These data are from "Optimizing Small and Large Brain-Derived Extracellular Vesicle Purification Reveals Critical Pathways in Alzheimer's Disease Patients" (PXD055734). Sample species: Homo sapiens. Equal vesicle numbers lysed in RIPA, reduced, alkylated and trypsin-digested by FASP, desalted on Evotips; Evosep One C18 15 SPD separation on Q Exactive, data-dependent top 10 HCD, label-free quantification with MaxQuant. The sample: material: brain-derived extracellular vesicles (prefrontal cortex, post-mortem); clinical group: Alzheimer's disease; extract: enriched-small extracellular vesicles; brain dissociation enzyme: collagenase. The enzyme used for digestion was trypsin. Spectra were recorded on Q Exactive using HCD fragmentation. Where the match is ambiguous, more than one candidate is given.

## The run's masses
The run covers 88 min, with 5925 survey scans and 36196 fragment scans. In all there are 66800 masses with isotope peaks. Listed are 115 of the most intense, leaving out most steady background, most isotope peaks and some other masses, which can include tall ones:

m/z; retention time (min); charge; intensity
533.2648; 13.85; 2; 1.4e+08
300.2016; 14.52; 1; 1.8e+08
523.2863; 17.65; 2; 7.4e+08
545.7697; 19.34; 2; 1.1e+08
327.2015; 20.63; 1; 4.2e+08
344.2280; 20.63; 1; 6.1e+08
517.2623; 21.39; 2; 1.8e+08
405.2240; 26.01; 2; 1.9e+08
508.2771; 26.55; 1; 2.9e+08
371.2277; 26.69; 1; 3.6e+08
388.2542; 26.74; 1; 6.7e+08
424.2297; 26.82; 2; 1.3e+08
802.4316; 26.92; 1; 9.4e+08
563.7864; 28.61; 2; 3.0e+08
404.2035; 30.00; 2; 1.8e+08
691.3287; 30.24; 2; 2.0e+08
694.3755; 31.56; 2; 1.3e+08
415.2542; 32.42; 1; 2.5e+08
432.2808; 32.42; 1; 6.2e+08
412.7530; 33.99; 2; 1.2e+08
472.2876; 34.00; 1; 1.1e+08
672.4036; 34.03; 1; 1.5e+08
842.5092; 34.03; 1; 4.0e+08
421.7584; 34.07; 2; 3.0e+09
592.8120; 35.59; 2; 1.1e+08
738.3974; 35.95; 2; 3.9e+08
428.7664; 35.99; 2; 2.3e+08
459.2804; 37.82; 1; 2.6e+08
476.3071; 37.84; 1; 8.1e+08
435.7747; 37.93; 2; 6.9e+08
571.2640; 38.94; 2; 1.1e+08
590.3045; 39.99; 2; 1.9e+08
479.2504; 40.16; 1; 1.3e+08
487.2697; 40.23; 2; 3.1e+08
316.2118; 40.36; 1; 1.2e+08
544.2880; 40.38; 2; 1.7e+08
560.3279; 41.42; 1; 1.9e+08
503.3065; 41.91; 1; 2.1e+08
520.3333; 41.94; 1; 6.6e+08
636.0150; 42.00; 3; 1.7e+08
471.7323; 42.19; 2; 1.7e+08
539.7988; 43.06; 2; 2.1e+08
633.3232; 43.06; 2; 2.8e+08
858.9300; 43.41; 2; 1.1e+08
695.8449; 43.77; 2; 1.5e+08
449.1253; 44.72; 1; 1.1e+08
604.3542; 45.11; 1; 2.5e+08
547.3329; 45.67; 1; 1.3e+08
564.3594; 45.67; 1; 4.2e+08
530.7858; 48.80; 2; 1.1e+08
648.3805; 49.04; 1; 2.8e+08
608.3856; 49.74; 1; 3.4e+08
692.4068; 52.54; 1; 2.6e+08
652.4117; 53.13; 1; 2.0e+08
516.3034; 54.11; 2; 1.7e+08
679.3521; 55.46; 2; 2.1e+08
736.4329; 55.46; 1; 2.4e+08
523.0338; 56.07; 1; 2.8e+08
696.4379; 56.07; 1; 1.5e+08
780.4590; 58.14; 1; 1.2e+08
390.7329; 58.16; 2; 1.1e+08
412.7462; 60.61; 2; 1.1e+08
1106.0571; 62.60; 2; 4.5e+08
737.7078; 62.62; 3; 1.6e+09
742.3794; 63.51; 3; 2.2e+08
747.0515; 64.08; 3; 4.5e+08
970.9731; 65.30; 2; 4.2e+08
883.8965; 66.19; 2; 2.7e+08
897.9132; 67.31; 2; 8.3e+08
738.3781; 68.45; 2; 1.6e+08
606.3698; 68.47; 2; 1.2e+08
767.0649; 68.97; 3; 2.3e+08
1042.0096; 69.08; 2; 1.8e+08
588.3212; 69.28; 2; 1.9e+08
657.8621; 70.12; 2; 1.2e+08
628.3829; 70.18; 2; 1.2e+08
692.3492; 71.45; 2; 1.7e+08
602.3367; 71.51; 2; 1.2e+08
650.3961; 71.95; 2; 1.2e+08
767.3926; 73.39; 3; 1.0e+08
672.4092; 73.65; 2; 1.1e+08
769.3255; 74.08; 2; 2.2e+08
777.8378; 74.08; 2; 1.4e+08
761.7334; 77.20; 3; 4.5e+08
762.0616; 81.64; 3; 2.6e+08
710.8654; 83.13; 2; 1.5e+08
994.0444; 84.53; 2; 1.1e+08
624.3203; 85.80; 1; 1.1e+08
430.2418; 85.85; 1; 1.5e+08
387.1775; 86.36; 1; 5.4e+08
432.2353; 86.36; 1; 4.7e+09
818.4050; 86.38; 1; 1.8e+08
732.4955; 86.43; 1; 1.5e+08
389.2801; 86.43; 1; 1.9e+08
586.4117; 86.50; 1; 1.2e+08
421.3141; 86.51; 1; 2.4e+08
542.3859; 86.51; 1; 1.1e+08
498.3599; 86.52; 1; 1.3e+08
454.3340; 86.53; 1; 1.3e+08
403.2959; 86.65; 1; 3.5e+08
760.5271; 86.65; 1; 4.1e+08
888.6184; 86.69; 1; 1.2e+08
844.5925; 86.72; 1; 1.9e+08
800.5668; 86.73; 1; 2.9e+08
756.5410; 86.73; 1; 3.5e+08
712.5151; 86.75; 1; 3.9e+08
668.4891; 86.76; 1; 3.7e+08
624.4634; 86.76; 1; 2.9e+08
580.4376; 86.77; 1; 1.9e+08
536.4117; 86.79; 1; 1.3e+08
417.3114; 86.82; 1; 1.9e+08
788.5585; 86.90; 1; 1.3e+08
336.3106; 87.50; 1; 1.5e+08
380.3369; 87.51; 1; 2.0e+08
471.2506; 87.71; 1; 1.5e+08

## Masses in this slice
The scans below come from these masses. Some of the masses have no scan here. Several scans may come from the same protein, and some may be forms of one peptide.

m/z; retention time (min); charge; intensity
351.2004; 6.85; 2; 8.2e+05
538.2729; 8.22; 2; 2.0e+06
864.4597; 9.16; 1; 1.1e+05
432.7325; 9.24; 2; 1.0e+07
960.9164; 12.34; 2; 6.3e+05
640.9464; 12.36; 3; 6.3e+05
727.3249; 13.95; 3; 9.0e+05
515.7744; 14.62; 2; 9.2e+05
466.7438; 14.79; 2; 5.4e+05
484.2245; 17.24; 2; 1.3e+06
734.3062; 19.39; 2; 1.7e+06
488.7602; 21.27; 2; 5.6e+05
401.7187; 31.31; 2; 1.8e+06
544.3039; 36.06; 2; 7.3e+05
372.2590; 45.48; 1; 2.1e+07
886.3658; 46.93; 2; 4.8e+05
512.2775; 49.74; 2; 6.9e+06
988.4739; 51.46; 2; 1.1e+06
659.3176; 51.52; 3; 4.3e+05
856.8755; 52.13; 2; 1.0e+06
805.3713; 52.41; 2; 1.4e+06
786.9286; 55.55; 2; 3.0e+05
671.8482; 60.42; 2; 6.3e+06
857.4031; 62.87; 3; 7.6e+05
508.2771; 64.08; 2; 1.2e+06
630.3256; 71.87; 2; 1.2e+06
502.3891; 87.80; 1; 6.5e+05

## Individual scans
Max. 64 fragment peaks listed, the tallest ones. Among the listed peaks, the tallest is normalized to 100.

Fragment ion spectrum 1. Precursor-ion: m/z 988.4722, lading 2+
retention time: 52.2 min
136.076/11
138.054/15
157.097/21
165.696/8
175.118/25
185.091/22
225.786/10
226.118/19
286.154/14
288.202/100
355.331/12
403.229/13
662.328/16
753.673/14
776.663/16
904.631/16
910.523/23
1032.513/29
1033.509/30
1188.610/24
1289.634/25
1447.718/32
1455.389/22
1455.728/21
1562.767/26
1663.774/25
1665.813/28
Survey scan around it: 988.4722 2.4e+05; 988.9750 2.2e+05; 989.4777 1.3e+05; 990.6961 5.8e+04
Peaks accounted for: y1 +R at 175.118 | y2 +I at 288.202 | y3 +D at 403.229 | y5 +C(+57.02)V at 662.328 | y8 +EQI at 1032.513 | y10 +GV at 1188.610 | y11 +T at 1289.634 | y13 +GT at 1447.718 | y15 +TN(+0.98) at 1663.774 | b2 +SP at 185.091 | a2 at 157.097 | int. PQ at 226.118 | y8+i at 1033.509
First choice: SPQTN(+0.98)GTTGVEQIC(+57.02)VDIR - 90%
Protein: Isoform 4 of Neuronal membrane glycoprotein M6-b (GPM6B, Q13491-4) (or a close relative)

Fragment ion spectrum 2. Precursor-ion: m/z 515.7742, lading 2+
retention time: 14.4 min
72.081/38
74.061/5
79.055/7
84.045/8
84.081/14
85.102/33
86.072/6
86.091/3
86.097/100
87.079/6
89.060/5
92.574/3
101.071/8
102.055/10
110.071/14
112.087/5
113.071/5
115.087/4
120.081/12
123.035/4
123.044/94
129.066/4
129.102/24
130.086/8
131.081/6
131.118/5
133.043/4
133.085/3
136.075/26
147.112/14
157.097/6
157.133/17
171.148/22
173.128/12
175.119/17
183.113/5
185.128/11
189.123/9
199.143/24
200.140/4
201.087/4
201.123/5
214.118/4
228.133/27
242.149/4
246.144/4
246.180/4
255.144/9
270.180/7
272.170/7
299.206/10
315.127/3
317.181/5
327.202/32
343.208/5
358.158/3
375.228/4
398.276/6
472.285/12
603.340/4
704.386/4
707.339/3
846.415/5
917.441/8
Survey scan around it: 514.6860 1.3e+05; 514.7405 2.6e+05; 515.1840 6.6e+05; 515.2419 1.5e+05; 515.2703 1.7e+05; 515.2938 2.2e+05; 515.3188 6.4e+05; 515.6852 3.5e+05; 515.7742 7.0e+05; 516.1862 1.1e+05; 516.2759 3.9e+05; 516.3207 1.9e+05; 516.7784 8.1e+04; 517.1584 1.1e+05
Peaks accounted for: y1 +K at 147.112 | y2 +V at 246.180 | y7 at 846.415 | b2 +IA at 185.128 | y1-H2O at 129.102 | y1-NH3 at 130.086 | a2 at 157.133 | int. AEN at 315.127 | int. VEE at 358.158 | immonium V at 72.081 | immonium E-H2O at 84.045 | immonium K-NH3 at 84.081 | immonium L/I at 86.097 | immonium E at 102.055
First choice: IAENVEEVK - 99%
Protein: Syntaxin-1A (STX1A, Q16623)

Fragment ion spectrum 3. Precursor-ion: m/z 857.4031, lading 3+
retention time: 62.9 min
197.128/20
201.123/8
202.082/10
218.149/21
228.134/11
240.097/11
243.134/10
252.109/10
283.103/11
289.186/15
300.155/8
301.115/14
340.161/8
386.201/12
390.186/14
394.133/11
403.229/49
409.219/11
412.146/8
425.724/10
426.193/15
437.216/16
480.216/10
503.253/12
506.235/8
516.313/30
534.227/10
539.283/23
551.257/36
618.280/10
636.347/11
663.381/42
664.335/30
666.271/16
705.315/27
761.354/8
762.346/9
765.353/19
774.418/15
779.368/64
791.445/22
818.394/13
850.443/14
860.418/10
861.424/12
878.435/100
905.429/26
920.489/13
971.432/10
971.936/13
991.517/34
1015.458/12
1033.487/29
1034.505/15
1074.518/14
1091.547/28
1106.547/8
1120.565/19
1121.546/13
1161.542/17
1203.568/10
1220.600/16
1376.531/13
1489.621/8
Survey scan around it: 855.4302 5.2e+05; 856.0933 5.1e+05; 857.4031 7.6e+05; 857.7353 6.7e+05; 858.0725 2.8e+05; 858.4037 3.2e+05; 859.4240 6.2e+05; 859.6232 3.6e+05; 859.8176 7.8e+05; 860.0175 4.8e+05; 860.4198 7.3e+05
Peaks accounted for: y11 at 1376.531 | y12 +L at 1489.621 | y16^2 at 971.432 | y4-NH3^2 at 252.109 | y16^2+i at 971.936
First choice: MTPVLSPQNLLSC(+57.02)DTHQQQGC(+57.02)R - 60%
Protein: Tubulointerstitial nephritis antigen-like (TINAGL1, Q9GZM7), if the peptide is right

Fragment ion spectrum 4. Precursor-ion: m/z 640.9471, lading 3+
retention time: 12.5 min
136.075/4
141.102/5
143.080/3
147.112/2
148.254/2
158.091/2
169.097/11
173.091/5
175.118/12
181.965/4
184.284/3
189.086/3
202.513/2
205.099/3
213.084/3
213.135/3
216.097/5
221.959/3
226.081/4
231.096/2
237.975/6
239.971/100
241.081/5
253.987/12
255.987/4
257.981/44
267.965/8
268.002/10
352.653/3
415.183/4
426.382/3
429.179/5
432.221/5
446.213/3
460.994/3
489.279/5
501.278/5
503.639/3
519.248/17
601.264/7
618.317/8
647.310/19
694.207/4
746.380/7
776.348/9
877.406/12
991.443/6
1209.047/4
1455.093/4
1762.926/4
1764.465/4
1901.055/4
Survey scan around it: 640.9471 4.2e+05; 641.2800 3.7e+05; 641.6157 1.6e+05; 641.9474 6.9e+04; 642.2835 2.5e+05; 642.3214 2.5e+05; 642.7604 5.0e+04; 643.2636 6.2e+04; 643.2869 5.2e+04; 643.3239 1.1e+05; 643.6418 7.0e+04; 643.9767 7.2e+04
Peaks accounted for: y1 +R at 175.118 | y3 +QE at 432.221 | y4 +S at 519.248 | y5 +Q at 647.310 | y6 +E at 776.348 | y7 +T at 877.406 | y8 +N at 991.443 | b2 +PA at 169.097 | b4 +ME at 429.179 | b6 +TA at 601.264 | y1-NH3 at 158.091 | a2 at 141.102
First choice: PAMETAAEENTEQSQER - 99%
Protein: Isoform 4 of Neuronal membrane glycoprotein M6-b (GPM6B, Q13491-4) (or a close relative)

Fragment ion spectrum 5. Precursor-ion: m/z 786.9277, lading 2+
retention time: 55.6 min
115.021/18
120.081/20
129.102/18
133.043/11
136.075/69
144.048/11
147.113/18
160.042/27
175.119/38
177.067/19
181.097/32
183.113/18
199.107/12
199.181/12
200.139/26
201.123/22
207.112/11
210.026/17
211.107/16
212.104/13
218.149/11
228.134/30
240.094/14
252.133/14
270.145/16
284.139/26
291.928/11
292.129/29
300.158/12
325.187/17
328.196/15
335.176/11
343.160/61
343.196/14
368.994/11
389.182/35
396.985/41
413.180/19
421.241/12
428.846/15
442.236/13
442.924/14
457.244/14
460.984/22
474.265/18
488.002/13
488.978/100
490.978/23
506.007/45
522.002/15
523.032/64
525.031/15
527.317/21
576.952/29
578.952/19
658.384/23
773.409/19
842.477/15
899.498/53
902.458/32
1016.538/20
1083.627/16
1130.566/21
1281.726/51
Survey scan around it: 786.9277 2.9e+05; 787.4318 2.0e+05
Peaks accounted for: y1 +R at 175.119 | y7 at 842.477 | y8 +G at 899.498 | y10 +AL at 1083.627 | y12 +PT at 1281.726 | b2 +YQ at 292.129 | b3 +P at 389.182 | int. LGG at 228.134 | int. PTA-H2O at 252.133 | int. PTA at 270.145 | int. TALG at 343.196 | immonium Y at 136.075
First choice: YQPTALGGLQLQQR - 70%
Protein: Tenascin-R (TNR, Q92752), if the peptide is right

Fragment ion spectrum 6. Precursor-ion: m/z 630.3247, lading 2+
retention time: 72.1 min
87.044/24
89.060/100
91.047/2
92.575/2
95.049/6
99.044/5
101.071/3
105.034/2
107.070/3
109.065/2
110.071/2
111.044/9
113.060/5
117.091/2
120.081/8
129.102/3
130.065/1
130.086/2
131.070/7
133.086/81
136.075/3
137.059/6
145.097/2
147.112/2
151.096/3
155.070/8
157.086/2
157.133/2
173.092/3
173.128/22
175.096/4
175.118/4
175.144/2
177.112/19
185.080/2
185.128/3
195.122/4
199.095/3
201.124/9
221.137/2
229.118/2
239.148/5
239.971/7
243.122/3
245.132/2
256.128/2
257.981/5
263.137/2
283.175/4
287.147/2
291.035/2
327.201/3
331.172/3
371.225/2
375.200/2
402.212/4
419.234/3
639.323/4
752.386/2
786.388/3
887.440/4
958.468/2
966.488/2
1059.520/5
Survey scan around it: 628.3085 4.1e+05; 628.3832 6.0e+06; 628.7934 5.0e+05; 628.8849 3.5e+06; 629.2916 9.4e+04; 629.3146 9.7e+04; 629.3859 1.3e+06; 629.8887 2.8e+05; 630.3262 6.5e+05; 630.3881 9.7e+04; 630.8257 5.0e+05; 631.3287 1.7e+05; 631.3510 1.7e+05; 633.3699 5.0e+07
Peaks accounted for: y1 +R at 175.118 | y3 +PF at 419.234 | y5 +GY at 639.323 | y6 +F at 786.388 | y7 +T at 887.440 | y8 +A at 958.468 | y9 +T at 1059.520 | b2 +TV at 201.124 | y3-NH3 at 402.212 | a2 at 173.128 | immonium F at 120.081 | immonium Y at 136.075
First choice: TVTATFGYPFR - 99%
Protein: Synaptophysin-like protein 1 (SYPL1, Q16563)

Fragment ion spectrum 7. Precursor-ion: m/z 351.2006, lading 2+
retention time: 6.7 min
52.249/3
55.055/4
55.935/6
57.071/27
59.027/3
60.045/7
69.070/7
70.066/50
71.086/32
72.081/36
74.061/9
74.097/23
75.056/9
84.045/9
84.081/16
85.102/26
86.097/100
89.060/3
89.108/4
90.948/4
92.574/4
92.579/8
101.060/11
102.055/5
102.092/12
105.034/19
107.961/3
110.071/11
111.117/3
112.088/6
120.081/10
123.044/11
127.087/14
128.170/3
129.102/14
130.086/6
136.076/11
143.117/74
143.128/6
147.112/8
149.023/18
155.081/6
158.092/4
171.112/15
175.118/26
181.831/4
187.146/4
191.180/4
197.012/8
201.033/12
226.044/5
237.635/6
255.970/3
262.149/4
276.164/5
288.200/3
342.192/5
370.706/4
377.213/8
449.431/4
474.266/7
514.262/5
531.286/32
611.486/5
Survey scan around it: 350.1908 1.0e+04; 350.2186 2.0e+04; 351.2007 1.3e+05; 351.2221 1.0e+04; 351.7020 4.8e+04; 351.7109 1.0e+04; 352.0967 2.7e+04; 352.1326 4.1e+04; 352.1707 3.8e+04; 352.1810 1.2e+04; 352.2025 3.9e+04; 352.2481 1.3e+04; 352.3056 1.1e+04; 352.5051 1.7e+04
Peaks accounted for: y1 +R at 175.118 | y2 +T at 276.164 | y3 +T at 377.213 | y4 +P at 474.266 | y4^2 at 237.635 | y5 +G at 531.286 | b2 +GI at 171.112 | y1-NH3 at 158.092 | y5-NH3 at 514.262 | a2 at 143.117 | prec-H2O^2 at 342.192 | int. GP-CO at 127.087 | int. GP at 155.081 | immonium P at 70.066 | immonium T at 74.061 | immonium L/I at 86.097 | immonium R-NH3 at 112.088
First choice: GIGPTTR - 95%
Protein: Tenascin-R (TNR, Q92752)

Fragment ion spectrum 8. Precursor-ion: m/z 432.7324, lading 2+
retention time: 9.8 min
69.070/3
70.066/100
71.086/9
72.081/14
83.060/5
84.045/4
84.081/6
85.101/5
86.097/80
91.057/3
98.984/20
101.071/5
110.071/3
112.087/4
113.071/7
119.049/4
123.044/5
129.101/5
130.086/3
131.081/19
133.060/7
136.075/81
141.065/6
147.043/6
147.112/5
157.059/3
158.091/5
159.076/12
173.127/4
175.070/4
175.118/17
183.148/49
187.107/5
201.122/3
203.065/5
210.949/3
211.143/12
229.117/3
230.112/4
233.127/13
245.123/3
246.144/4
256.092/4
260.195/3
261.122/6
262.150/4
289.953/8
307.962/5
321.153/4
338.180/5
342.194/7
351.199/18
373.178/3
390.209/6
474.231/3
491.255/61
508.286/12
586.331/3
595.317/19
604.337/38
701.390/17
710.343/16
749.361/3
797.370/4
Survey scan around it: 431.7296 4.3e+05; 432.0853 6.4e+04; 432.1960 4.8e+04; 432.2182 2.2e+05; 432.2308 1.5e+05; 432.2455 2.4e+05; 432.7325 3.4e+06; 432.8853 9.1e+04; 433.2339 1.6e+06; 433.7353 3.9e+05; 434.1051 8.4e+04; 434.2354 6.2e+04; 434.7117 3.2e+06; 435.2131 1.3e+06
Peaks accounted for: y1 +R at 175.118 | y2 +S at 262.150 | y3 +Q at 390.209 | y4 +T at 491.255 | y5 +I at 604.337 | y6 +P at 701.390 | y6^2 at 351.199 | b2 +YP at 261.122 | y1-NH3 at 158.091 | y2-NH3 at 245.123 | y3-NH3 at 373.178 | y4-NH3 at 474.231 | y5-H2O at 586.331 | y6-H2O^2 at 342.194 | a2 at 233.127 | int. PI-CO at 183.148 | int. PI at 211.143 | int. TQ at 230.112 | immonium P at 70.066 | immonium Q-NH3 at 84.045 | immonium L/I at 86.097 | immonium Q at 101.071 | immonium R-NH3 at 112.087 | immonium Y at 136.075
First choice: YPITQSR - 90%
Protein: Neurocan core protein (NCAN, O14594)

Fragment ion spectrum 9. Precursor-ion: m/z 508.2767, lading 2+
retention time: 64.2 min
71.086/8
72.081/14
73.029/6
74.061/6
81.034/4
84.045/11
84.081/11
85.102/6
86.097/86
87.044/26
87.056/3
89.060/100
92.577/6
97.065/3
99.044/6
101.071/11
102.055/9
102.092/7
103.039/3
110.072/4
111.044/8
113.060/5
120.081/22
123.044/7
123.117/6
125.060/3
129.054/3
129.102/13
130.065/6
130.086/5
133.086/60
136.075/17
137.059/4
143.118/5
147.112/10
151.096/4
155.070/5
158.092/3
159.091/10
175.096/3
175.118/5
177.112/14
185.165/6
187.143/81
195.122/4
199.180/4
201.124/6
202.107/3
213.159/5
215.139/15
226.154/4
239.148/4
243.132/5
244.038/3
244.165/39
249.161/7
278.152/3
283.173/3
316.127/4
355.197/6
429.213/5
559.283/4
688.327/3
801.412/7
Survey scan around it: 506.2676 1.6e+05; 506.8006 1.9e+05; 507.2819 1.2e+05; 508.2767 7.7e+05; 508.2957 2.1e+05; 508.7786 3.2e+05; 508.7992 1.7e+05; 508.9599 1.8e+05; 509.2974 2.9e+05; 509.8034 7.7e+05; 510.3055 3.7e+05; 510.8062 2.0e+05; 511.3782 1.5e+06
Peaks accounted for: y1 +K at 147.112 | y2 +P at 244.165 | y4 +WE at 559.283 | y5 +E at 688.327 | y6 +L at 801.412 | b2 +TI at 215.139 | y1-H2O at 129.102 | y1-NH3 at 130.086 | y2-H2O at 226.154 | y3-H2O at 355.197 | a1 at 74.061 | a2 at 187.143 | int. LEW at 429.213 | immonium E-H2O at 84.045 | immonium K-NH3 at 84.081 | immonium L/I at 86.097 | immonium E at 102.055 | immonium W at 159.091
First choice: TILEWEPK - 80%
Protein: Tissue factor (F3, P13726), if the peptide is right

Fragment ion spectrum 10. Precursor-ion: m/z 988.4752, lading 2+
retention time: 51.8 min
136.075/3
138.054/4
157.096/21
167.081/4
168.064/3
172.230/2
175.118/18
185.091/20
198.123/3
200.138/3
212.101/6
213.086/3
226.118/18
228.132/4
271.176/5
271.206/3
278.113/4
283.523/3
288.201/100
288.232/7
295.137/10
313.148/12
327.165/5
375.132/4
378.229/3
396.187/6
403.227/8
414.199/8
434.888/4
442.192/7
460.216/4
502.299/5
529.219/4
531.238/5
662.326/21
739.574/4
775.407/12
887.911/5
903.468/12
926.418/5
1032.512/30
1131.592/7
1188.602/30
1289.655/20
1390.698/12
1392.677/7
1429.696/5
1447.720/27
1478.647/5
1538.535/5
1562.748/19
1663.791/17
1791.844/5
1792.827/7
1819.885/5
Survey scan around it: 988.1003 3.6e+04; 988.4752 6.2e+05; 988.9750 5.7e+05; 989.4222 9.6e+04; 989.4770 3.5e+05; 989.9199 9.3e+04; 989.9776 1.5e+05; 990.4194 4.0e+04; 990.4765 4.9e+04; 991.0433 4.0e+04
Same precursor as scan 1 and at about the same time. The peaks in common include scan 1's y2, y3, y5, y8, y10, y11, y13 and y15.
Peaks accounted for: y1 +R at 175.118 | y2 +I at 288.201 | y3 +D at 403.227 | y4 +V at 502.299 | y5 +C(+57.02) at 662.326 | y6 +I at 775.407 | y7 +Q at 903.468 | y8 +E at 1032.512 | y9 +V at 1131.592 | y10 +G at 1188.602 | y11 +T at 1289.655 | y12 +T at 1390.698 | y13 +G at 1447.720 | y14 +N(+0.98) at 1562.748 | y15 +T at 1663.791 | y16 +Q at 1791.844 | b2 +SP at 185.091 | b3 +Q at 313.148 | b4 +T at 414.199 | b5 +N(+0.98) at 529.219 | y2-NH3 at 271.176 | y13-H2O at 1429.696 | y16-NH3^2 at 887.911 | b2-H2O at 167.081 | b3-H2O at 295.137 | b4-H2O at 396.187 | b10-H2O at 926.418 | a2 at 157.096 | int. PQ-CO at 198.123 | int. PQ at 226.118 | int. PQT at 327.165 | int. C(+57.02)VD at 375.132 | int. PQTN(+0.98) at 442.192
First choice: SPQTN(+0.98)GTTGVEQIC(+57.02)VDIR - 99%
Protein: Isoform 4 of Neuronal membrane glycoprotein M6-b (GPM6B, Q13491-4) (or a close relative)

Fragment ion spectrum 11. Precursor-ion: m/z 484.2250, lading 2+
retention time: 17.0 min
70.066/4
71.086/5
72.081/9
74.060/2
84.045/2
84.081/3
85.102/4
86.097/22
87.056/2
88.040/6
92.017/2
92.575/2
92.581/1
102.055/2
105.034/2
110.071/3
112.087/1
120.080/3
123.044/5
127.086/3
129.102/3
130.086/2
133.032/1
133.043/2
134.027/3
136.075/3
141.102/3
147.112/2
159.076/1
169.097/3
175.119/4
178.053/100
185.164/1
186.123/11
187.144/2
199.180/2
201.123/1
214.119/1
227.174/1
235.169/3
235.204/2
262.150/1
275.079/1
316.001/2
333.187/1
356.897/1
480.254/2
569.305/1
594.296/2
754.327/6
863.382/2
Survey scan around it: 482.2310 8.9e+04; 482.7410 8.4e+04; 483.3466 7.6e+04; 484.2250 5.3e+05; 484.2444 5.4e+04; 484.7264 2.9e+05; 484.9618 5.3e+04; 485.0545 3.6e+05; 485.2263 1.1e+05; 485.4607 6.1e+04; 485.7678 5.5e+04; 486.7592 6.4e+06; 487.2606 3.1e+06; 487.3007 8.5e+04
Peaks accounted for: y1 +R at 175.119 | y2 +S at 262.150 | y3 +A at 333.187 | y4 +F at 480.254 | y5 +N at 594.296 | y6 +C(+57.02) at 754.327 | b2 +NV at 214.119 | a1 at 87.056 | a2 at 186.123 | immonium V at 72.081 | immonium R-NH3 at 112.087 | immonium F at 120.080 | immonium C(cam) at 133.043
First choice: NVC(+57.02)NFASR - 95%
Protein: Collagen alpha-1(IV) chain (COL4A1, P02462) (or a close relative)

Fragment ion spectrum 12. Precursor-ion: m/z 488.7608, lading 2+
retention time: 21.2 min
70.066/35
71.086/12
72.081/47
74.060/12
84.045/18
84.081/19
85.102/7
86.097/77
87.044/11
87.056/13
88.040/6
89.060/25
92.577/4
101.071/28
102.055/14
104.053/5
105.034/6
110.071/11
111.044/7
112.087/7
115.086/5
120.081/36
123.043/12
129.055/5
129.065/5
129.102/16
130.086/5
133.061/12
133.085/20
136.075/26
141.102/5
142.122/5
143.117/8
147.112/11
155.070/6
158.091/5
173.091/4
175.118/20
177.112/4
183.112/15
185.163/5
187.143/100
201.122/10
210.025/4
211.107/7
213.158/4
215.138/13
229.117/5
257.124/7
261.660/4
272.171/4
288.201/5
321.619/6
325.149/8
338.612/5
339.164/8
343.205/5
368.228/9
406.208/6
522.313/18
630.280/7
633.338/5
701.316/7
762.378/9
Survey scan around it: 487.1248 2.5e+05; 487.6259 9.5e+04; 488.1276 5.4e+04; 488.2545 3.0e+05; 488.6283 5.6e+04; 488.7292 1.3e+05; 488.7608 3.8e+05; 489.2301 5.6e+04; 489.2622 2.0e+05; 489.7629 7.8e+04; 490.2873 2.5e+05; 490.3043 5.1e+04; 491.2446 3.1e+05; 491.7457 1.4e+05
Peaks accounted for: y1 +K at 147.112 | y3 +QM at 406.208 | y5 +VQ at 633.338 | y6 +E at 762.378 | b2 +TI at 215.138 | y1-H2O at 129.102 | y1-NH3 at 130.086 | a1 at 74.060 | a2 at 187.143 | immonium V at 72.081 | immonium E-H2O at 84.045 | immonium K-NH3 at 84.081 | immonium L/I at 86.097 | immonium Q at 101.071 | immonium E at 102.055 | immonium M at 104.053
First choice: TIEVQQMK - 45%
Protein: Moesin (MSN, P26038) (or a close relative), if the peptide is right

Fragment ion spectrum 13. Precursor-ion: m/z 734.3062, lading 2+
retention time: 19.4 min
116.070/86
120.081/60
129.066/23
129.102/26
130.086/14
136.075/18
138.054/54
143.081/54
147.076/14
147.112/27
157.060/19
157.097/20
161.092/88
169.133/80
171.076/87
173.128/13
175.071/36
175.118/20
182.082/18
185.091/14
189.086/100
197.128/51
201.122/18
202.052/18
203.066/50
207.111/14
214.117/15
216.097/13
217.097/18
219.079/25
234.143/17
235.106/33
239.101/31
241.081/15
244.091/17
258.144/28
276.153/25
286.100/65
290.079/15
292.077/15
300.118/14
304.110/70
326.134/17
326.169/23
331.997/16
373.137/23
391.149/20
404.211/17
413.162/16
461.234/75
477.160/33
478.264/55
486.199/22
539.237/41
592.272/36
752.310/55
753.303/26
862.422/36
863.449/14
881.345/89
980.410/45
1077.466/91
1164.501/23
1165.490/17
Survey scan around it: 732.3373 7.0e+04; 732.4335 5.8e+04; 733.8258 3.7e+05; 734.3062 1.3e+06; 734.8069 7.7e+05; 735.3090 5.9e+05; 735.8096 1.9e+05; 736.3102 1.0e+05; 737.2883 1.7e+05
Peaks accounted for: y1 +K at 147.112 | y2 +E at 276.153 | y3 +Q at 404.211 | y4 +G at 461.234 | y5 +M at 592.272 | y6 +C(+57.02) at 752.310 | y7 +E at 881.345 | y8 +V at 980.410 | y9 +P at 1077.466 | y9^2 at 539.237 | y10 +S at 1164.501 | b2 +ST at 189.086 | b3 +D at 304.110 | b4 +S at 391.149 | y1-H2O at 129.102 | y1-NH3 at 130.086 | y2-H2O at 258.144 | b2-H2O at 171.076 | b3-H2O at 286.100 | b4-H2O at 373.137 | a2 at 161.092 | int. SP-CO at 157.097 | int. PV-CO at 169.133 | int. DS-CO at 175.071 | int. SP at 185.091 | int. PV at 197.128 | int. DS at 203.066 | int. EC(+57.02) at 290.079 | int. C(+57.02)M at 292.077 | int. DSP at 300.118 | int. PVE at 326.169 | int. C(+57.02)MGQ at 477.160 | int. PVEC(+57.02) at 486.199
First choice: STDSPVEC(+57.02)MGQEK - 99%
Protein: Tissue factor (F3, P13726)

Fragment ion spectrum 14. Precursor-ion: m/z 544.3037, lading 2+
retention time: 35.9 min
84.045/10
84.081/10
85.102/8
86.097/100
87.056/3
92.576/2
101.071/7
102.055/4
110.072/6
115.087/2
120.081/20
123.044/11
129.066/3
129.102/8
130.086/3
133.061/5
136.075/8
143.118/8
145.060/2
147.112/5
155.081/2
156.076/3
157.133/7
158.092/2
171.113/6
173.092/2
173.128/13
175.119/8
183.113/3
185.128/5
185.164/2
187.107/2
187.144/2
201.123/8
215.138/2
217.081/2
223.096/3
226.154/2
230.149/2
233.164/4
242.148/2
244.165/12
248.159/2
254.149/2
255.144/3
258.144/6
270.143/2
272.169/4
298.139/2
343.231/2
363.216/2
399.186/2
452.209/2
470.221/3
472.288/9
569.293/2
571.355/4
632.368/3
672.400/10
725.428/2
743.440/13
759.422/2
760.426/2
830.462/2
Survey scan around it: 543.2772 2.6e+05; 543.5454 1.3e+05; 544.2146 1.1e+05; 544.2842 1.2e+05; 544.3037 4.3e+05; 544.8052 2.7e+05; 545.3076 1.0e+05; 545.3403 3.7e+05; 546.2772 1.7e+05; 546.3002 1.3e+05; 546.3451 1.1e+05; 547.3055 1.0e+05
Peaks accounted for: y1 +K at 147.112 | y2 +P at 244.165 | y3 +V at 343.231 | y7 at 759.422 | y8 +A at 830.462 | b2 +SG at 145.060 | b3 +I at 258.144 | y1-H2O at 129.102 | y1-NH3 at 130.086 | y2-H2O at 226.154 | a3 at 230.149 | int. GIA at 242.148 | immonium E-H2O at 84.045 | immonium K-NH3 at 84.081 | immonium L/I at 86.097 | immonium E at 102.055
First choice: SGIASEVTVPK - 90%
Protein: Tenascin-R (TNR, Q92752)

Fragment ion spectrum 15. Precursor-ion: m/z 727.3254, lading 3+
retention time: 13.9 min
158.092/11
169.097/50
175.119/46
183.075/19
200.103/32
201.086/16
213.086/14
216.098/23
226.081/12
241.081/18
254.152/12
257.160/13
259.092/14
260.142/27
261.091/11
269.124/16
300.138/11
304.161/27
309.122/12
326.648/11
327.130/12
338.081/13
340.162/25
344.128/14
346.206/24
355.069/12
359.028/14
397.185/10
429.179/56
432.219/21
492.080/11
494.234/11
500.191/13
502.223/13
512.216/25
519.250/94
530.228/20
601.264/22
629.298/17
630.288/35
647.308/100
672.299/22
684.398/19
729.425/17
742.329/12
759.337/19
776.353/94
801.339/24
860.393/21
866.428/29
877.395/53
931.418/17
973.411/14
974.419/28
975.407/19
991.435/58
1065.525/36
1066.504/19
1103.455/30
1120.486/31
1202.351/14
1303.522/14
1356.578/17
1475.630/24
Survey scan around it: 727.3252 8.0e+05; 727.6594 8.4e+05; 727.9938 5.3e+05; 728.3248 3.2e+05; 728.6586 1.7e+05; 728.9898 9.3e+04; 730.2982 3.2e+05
Compared with scan 4, the neutral mass is about 259.13 Da heavier. Recurring here: scan 4's y1, y3, y4, y5, y6, y7 and y8. Moved by the same mass: that scan's b6 to 860.393 (b8 here).
Peaks accounted for: y1 +R at 175.119 | y2 +E at 304.161 | y3 +Q at 432.219 | y4 +S at 519.250 | y5 +Q at 647.308 | y6 +E at 776.353 | y7 +T at 877.395 | y8 +N at 991.435 | y9 +E at 1120.486 | b2 +MK at 260.142 | b8 at 860.393 | y1-NH3 at 158.092 | y4-NH3 at 502.223 | y5-H2O at 629.298 | y5-NH3 at 630.288 | y8-NH3 at 974.419 | y9-NH3 at 1103.455 | y11-NH3 at 1303.522 | y13-NH3 at 1475.630 | b3-NH3 at 340.162 | int. PA at 169.097 | int. AE-H2O at 183.075 | int. AE at 201.086 | int. NT at 216.098 | int. EE-H2O at 241.081 | int. EE at 259.092 | int. ME at 261.091 | int. PAM at 300.138 | int. PAME at 429.179 | int. PAMET at 530.228 | int. PAMETA at 601.264
First choice: MKPAMETAAEENTEQSQER - 99%
Protein: Isoform 4 of Neuronal membrane glycoprotein M6-b (GPM6B, Q13491-4) (or a close relative)

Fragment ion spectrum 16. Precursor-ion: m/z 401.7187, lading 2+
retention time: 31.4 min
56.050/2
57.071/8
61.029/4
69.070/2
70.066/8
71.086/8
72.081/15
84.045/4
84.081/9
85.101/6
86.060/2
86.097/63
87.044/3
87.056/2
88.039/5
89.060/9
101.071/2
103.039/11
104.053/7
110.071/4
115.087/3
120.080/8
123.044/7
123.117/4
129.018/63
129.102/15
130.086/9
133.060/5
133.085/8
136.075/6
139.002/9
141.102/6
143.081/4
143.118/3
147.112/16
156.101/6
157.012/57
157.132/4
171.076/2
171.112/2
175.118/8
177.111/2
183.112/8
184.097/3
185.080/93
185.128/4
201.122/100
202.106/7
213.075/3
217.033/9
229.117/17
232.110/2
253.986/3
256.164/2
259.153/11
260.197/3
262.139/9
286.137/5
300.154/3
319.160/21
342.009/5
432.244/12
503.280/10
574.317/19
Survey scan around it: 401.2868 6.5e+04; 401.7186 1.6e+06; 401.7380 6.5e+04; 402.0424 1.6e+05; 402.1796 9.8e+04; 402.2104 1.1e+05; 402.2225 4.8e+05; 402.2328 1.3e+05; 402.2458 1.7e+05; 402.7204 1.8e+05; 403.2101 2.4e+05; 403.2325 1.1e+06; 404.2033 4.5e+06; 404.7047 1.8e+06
Peaks accounted for: y1 +K at 147.112 | y2 +D at 262.139 | y3 +G at 319.160 | y4 +L at 432.244 | y5 +A at 503.280 | y6 +A at 574.317 | b2 +DL at 229.117 | b3 +A at 300.154 | y1-H2O at 129.102 | y1-NH3 at 130.086 | a1 at 88.039 | a2 at 201.122 | int. LAA at 256.164 | int. LGD at 286.137 | immonium K-NH3 at 84.081 | immonium L/I at 86.097
First choice: DLAALGDK - 99%
Protein: Spectrin alpha chain, non-erythrocytic 1 (SPTAN1, Q13813)

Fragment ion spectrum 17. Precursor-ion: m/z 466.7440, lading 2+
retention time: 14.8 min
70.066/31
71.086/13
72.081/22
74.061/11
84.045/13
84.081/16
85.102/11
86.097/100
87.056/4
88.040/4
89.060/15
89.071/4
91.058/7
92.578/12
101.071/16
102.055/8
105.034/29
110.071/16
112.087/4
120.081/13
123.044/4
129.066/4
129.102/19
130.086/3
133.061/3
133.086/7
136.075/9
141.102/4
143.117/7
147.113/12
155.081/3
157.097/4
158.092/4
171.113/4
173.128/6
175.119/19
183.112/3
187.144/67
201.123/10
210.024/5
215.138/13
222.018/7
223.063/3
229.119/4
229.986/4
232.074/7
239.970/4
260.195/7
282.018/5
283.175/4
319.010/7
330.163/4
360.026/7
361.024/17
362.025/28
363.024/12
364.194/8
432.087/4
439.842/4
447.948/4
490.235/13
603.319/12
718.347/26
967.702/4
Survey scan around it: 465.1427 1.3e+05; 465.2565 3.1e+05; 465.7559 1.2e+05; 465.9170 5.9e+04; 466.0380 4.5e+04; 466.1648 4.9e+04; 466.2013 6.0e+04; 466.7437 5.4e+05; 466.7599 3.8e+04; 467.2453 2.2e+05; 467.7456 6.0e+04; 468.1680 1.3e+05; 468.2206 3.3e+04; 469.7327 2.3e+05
Peaks accounted for: y1 +R at 175.119 | y4 +SNN at 490.235 | y5 +I at 603.319 | y6 +D at 718.347 | b2 +TL at 215.138 | b3 +D at 330.163 | y1-NH3 at 158.092 | a1 at 74.061 | a2 at 187.144 | immonium L/I at 86.097 | immonium N at 87.056 | immonium D at 88.040 | immonium R-NH3 at 112.087
First choice: TLDISNNR - 98%
Protein: Oligodendrocyte-myelin glycoprotein (OMG, P23515)

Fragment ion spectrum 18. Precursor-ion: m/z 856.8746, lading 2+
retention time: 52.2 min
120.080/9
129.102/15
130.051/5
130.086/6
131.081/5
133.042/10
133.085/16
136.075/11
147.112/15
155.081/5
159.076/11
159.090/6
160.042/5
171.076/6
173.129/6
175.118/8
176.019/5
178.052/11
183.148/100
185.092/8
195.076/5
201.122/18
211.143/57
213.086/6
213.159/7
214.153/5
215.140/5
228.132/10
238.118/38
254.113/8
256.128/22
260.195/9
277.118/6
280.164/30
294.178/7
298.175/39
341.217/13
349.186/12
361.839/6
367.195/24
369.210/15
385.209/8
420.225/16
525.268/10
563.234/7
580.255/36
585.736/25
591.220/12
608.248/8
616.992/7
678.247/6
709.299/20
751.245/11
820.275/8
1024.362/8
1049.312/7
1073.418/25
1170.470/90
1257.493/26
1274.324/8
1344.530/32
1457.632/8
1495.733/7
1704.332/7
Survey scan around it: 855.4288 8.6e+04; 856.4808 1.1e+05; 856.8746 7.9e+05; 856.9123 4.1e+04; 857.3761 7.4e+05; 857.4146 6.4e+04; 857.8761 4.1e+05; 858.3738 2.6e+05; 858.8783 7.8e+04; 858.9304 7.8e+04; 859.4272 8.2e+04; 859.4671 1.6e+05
Peaks accounted for: y1 +K at 147.112 | y2 +I at 260.195 | y3 +C(+57.02) at 420.225 | y4 +C(+57.02) at 580.255 | y5 +E at 709.299 | y8 +GC(+57.02)F at 1073.418 | y9 +P at 1170.470 | y9^2 at 585.736 | y10 +S at 1257.493 | y11 +S at 1344.530 | b2 +AS at 159.076 | b3 +P at 256.128 | b4 +L at 369.210 | y1-H2O at 129.102 | y1-NH3 at 130.086 | y4-NH3 at 563.234 | b3-H2O at 238.118 | b6-H2O at 525.268 | a2 at 131.081 | a3 at 228.132 | a4 at 341.217 | int. PG at 155.081 | int. LS-CO at 173.129 | int. PL-CO at 183.148 | int. SP at 185.092 | int. LS at 201.122 | int. PL at 211.143 | int. FE at 277.118 | int. SPL-H2O at 280.164 | int. SPL at 298.175 | int. SPLS at 385.209 | int. PGC(+57.02)FE at 591.220 | int. PGC(+57.02)FEC(+57.02) at 751.245 | immonium F at 120.080 | immonium C(cam) at 133.042
First choice: ASPLSSPGC(+57.02)FEC(+57.02)C(+57.02)IK - 99%
Protein: Isoform 4 of Neuronal membrane glycoprotein M6-b (GPM6B, Q13491-4) (or a close relative)

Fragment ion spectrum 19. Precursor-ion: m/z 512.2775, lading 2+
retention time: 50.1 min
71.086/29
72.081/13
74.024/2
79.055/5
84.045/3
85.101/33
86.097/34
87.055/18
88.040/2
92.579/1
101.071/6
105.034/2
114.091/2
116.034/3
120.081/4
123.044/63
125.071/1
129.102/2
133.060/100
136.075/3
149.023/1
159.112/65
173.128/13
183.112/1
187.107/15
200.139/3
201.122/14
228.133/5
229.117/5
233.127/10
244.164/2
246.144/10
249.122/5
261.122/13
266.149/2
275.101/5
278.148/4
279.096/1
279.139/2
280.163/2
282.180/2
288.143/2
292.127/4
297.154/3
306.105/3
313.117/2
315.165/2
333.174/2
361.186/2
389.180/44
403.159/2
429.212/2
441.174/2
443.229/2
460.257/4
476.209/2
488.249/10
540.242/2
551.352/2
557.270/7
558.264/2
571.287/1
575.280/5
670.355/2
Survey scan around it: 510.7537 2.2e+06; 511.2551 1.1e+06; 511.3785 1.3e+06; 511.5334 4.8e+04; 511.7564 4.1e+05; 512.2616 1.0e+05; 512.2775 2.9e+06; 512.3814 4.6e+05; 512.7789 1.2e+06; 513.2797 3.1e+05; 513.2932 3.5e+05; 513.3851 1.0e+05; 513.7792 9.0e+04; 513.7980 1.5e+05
Peaks accounted for: nothing assigned
First choice: no peptide assigned

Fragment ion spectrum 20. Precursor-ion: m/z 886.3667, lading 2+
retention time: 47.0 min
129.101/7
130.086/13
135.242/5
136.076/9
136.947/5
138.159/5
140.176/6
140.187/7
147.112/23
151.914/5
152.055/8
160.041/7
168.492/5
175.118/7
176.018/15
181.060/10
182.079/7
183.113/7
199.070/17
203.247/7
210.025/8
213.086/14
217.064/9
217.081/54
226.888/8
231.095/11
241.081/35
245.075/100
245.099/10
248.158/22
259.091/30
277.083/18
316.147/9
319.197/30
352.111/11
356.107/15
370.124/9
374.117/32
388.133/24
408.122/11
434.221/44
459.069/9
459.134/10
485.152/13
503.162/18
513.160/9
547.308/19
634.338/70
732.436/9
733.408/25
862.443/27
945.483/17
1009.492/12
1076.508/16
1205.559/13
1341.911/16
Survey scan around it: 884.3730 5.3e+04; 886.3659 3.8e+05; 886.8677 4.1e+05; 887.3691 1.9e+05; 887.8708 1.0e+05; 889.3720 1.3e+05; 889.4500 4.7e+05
Peaks accounted for: y1 +K at 147.112 | y2 +T at 248.158 | y3 +A at 319.197 | y4 +D at 434.221 | y5 +L at 547.308 | y6 +S at 634.338 | y7 +V at 733.408 | y8 +E at 862.443 | y9 +M(+15.99) at 1009.492 | b2 +DE at 245.075 | b3 +E at 374.117 | b4 +E at 503.162 | y1-H2O at 129.101 | y1-NH3 at 130.086 | y9-CH4SO at 945.483 | b3-H2O at 356.107 | b4-H2O at 485.152 | a2 at 217.081 | int. EE-CO at 231.095 | int. EE-H2O at 241.081 | int. EE at 259.091 | int. M(+15.99)E at 277.083 | int. EVS at 316.147 | int. EEE-H2O at 370.124 | int. EEE at 388.133 | int. EMM(+15.99) at 408.122
First choice: DEEEEMM(+15.99)EVSLDATK - 85% / DEEEEM(+15.99)MEVSLDATK - 10%
Protein: Tenascin-R (TNR, Q92752)

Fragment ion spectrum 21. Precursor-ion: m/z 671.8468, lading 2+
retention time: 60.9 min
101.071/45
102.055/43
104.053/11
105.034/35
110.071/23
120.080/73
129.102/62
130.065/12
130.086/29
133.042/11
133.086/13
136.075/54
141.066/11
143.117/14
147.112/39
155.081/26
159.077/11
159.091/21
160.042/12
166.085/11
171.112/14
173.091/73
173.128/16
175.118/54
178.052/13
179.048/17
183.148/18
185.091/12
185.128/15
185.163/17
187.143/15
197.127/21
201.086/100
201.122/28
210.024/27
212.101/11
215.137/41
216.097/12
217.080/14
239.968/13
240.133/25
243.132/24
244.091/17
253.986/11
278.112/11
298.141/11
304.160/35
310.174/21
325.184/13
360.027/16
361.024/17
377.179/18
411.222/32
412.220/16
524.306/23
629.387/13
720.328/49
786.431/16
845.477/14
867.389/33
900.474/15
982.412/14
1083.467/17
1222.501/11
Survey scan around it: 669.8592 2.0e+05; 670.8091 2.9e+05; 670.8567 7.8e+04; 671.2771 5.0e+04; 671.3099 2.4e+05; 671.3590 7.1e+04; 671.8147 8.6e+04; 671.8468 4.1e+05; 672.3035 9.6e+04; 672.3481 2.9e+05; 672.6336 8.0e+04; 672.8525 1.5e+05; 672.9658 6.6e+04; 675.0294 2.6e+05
Peaks accounted for: y1 +K at 147.112 | y2 +Y at 310.174 | y3 +T at 411.222 | y4 +L at 524.306 | y6 +YV at 786.431 | y7 +N at 900.474 | b2 +AE at 201.086 | y1-H2O at 129.102 | y1-NH3 at 130.086 | a2 at 173.091 | int. NYV at 377.179 | immonium E at 102.055 | immonium Y at 136.075
First choice: AEIENYVLTYK - 99%
Protein: Tenascin-R (TNR, Q92752)

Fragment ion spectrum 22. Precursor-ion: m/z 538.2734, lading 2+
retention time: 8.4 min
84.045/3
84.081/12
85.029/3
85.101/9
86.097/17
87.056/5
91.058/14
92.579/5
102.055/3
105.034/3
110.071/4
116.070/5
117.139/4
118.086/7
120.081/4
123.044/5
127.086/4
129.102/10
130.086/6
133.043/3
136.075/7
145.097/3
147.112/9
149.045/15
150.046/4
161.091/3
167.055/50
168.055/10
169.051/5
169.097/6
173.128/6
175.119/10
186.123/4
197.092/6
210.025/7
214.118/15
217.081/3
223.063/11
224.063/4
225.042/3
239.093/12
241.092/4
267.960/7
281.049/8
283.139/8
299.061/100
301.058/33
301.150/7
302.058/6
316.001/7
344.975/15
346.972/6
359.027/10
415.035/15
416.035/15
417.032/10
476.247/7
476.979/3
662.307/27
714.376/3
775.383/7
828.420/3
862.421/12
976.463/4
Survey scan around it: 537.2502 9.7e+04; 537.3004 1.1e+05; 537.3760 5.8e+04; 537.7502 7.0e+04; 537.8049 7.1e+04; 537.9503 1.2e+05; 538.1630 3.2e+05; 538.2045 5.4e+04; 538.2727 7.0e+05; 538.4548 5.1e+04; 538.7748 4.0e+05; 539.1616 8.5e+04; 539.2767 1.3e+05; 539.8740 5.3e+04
Peaks accounted for: y1 +R at 175.119 | y4 +TAE at 476.247 | y6 +GE at 662.307 | y7 +L at 775.383 | y8 +S at 862.421 | y9 +N at 976.463 | b2 +VN at 214.118 | b3 +S at 301.150 | b2-NH3 at 197.092 | b3-H2O at 283.139 | a2 at 186.123 | immonium E-H2O at 84.045 | immonium L/I at 86.097 | immonium N at 87.056 | immonium E at 102.055
First choice: VNSLGETAER - 99%
Protein: Spectrin alpha chain, non-erythrocytic 1 (SPTAN1, Q13813)

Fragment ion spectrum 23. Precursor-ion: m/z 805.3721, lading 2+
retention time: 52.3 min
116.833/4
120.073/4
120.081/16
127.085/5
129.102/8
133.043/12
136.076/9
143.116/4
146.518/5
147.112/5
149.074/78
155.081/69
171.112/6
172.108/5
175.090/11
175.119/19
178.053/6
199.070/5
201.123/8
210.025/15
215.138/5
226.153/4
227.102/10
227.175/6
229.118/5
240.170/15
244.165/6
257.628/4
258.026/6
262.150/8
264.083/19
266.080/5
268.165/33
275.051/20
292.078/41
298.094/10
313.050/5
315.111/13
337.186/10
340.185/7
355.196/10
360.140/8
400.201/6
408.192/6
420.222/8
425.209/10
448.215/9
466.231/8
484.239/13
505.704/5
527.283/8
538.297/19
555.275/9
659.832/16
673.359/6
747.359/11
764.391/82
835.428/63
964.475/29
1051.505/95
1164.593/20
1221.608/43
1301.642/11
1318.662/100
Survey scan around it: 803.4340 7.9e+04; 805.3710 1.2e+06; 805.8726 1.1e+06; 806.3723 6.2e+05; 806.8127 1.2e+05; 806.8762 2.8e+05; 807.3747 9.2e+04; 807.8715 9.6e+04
Peaks accounted for: y1 +R at 175.119 | y2 +S at 262.150 | y3 +Y at 425.209 | y4 +L at 538.297 | y6 +PE at 764.391 | y7 +A at 835.428 | y8 +E at 964.475 | y9 +S at 1051.505 | y10 +L at 1164.593 | y11 +G at 1221.608 | y12 +P at 1318.662 | y12^2 at 659.832 | b2 +MC(+57.02) at 292.078 | y6-NH3 at 747.359 | y12-NH3 at 1301.642 | a2 at 264.083 | int. PG-CO at 127.085 | int. GL-CO at 143.116 | int. PG at 155.081 | int. GL at 171.112 | int. LS at 201.123 | int. PE at 227.102 | int. PGL at 268.165 | int. C(+57.02)PG at 315.111 | int. PEL at 340.185 | int. PGLS at 355.196 | int. PGLSE at 484.239 | int. PGLSEA at 555.275 | immonium C(cam) at 133.043 | immonium Y at 136.076
First choice: MC(+57.02)PGLSEAPELYSR - 99%
Protein: Mas-related G-protein coupled receptor member F (MRGPRF, Q96AM1)

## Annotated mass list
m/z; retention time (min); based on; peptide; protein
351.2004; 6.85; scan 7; GIGPTTR; TNR
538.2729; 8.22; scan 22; VNSLGETAER; SPTAN1
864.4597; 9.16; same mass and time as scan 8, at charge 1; YPITQSR; NCAN
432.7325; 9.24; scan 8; YPITQSR; NCAN
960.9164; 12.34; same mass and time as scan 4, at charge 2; PAMETAAEENTEQSQER; GPM6B (or a close relative)
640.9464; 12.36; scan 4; PAMETAAEENTEQSQER; GPM6B (or a close relative)
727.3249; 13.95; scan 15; MKPAMETAAEENTEQSQER; GPM6B (or a close relative)
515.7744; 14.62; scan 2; IAENVEEVK; STX1A
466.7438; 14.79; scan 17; TLDISNNR; OMG
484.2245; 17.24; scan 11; NVC(+57.02)NFASR; COL4A1 (or a close relative)
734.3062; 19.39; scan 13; STDSPVEC(+57.02)MGQEK; F3
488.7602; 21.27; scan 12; TIEVQQMK (only a guess); MSN (or a close relative), if the peptide is right
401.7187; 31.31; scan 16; DLAALGDK; SPTAN1
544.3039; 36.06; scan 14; SGIASEVTVPK; TNR
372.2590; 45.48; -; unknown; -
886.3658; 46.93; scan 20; DEEEEMM(+15.99)EVSLDATK (site uncertain); TNR
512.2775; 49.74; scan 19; unknown; -
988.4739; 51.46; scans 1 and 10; SPQTN(+0.98)GTTGVEQIC(+57.02)VDIR; GPM6B (or a close relative)
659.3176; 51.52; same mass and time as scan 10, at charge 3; SPQTN(+0.98)GTTGVEQIC(+57.02)VDIR; GPM6B (or a close relative)
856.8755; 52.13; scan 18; ASPLSSPGC(+57.02)FEC(+57.02)C(+57.02)IK; GPM6B (or a close relative)
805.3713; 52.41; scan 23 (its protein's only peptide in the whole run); MC(+57.02)PGLSEAPELYSR; MRGPRF (rests on one peptide)
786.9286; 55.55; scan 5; YQPTALGGLQLQQR (uncertain); TNR, if the peptide is right
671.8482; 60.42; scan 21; AEIENYVLTYK; TNR
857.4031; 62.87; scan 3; MTPVLSPQNLLSC(+57.02)DTHQQQGC(+57.02)R (uncertain); TINAGL1, if the peptide is right
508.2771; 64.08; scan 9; TILEWEPK (uncertain); F3, if the peptide is right
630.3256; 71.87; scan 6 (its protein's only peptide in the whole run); TVTATFGYPFR; SYPL1 (rests on one peptide)
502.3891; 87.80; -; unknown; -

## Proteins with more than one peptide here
- Scans 1, 4, 10, 15 and 18: 4 peptides of Isoform 4 of Neuronal membrane glycoprotein M6-b (GPM6B, Q13491-4). These scans cover residues 1-19, 54-68 and 213-230 of its 328 residues. Each could also come from a close relative.
- Scans 7, 14, 20 and 21: 4 peptides of Tenascin-R (TNR, Q92752). These scans cover residues 644-650, 724-734, 812-826 and 1066-1076 of its 1358 residues. Scan 5 may belong here too.
- Scans 16 and 22: 2 peptides of Spectrin alpha chain, non-erythrocytic 1 (SPTAN1, Q13813). These scans cover residues 1281-1298 of its 2472 residues.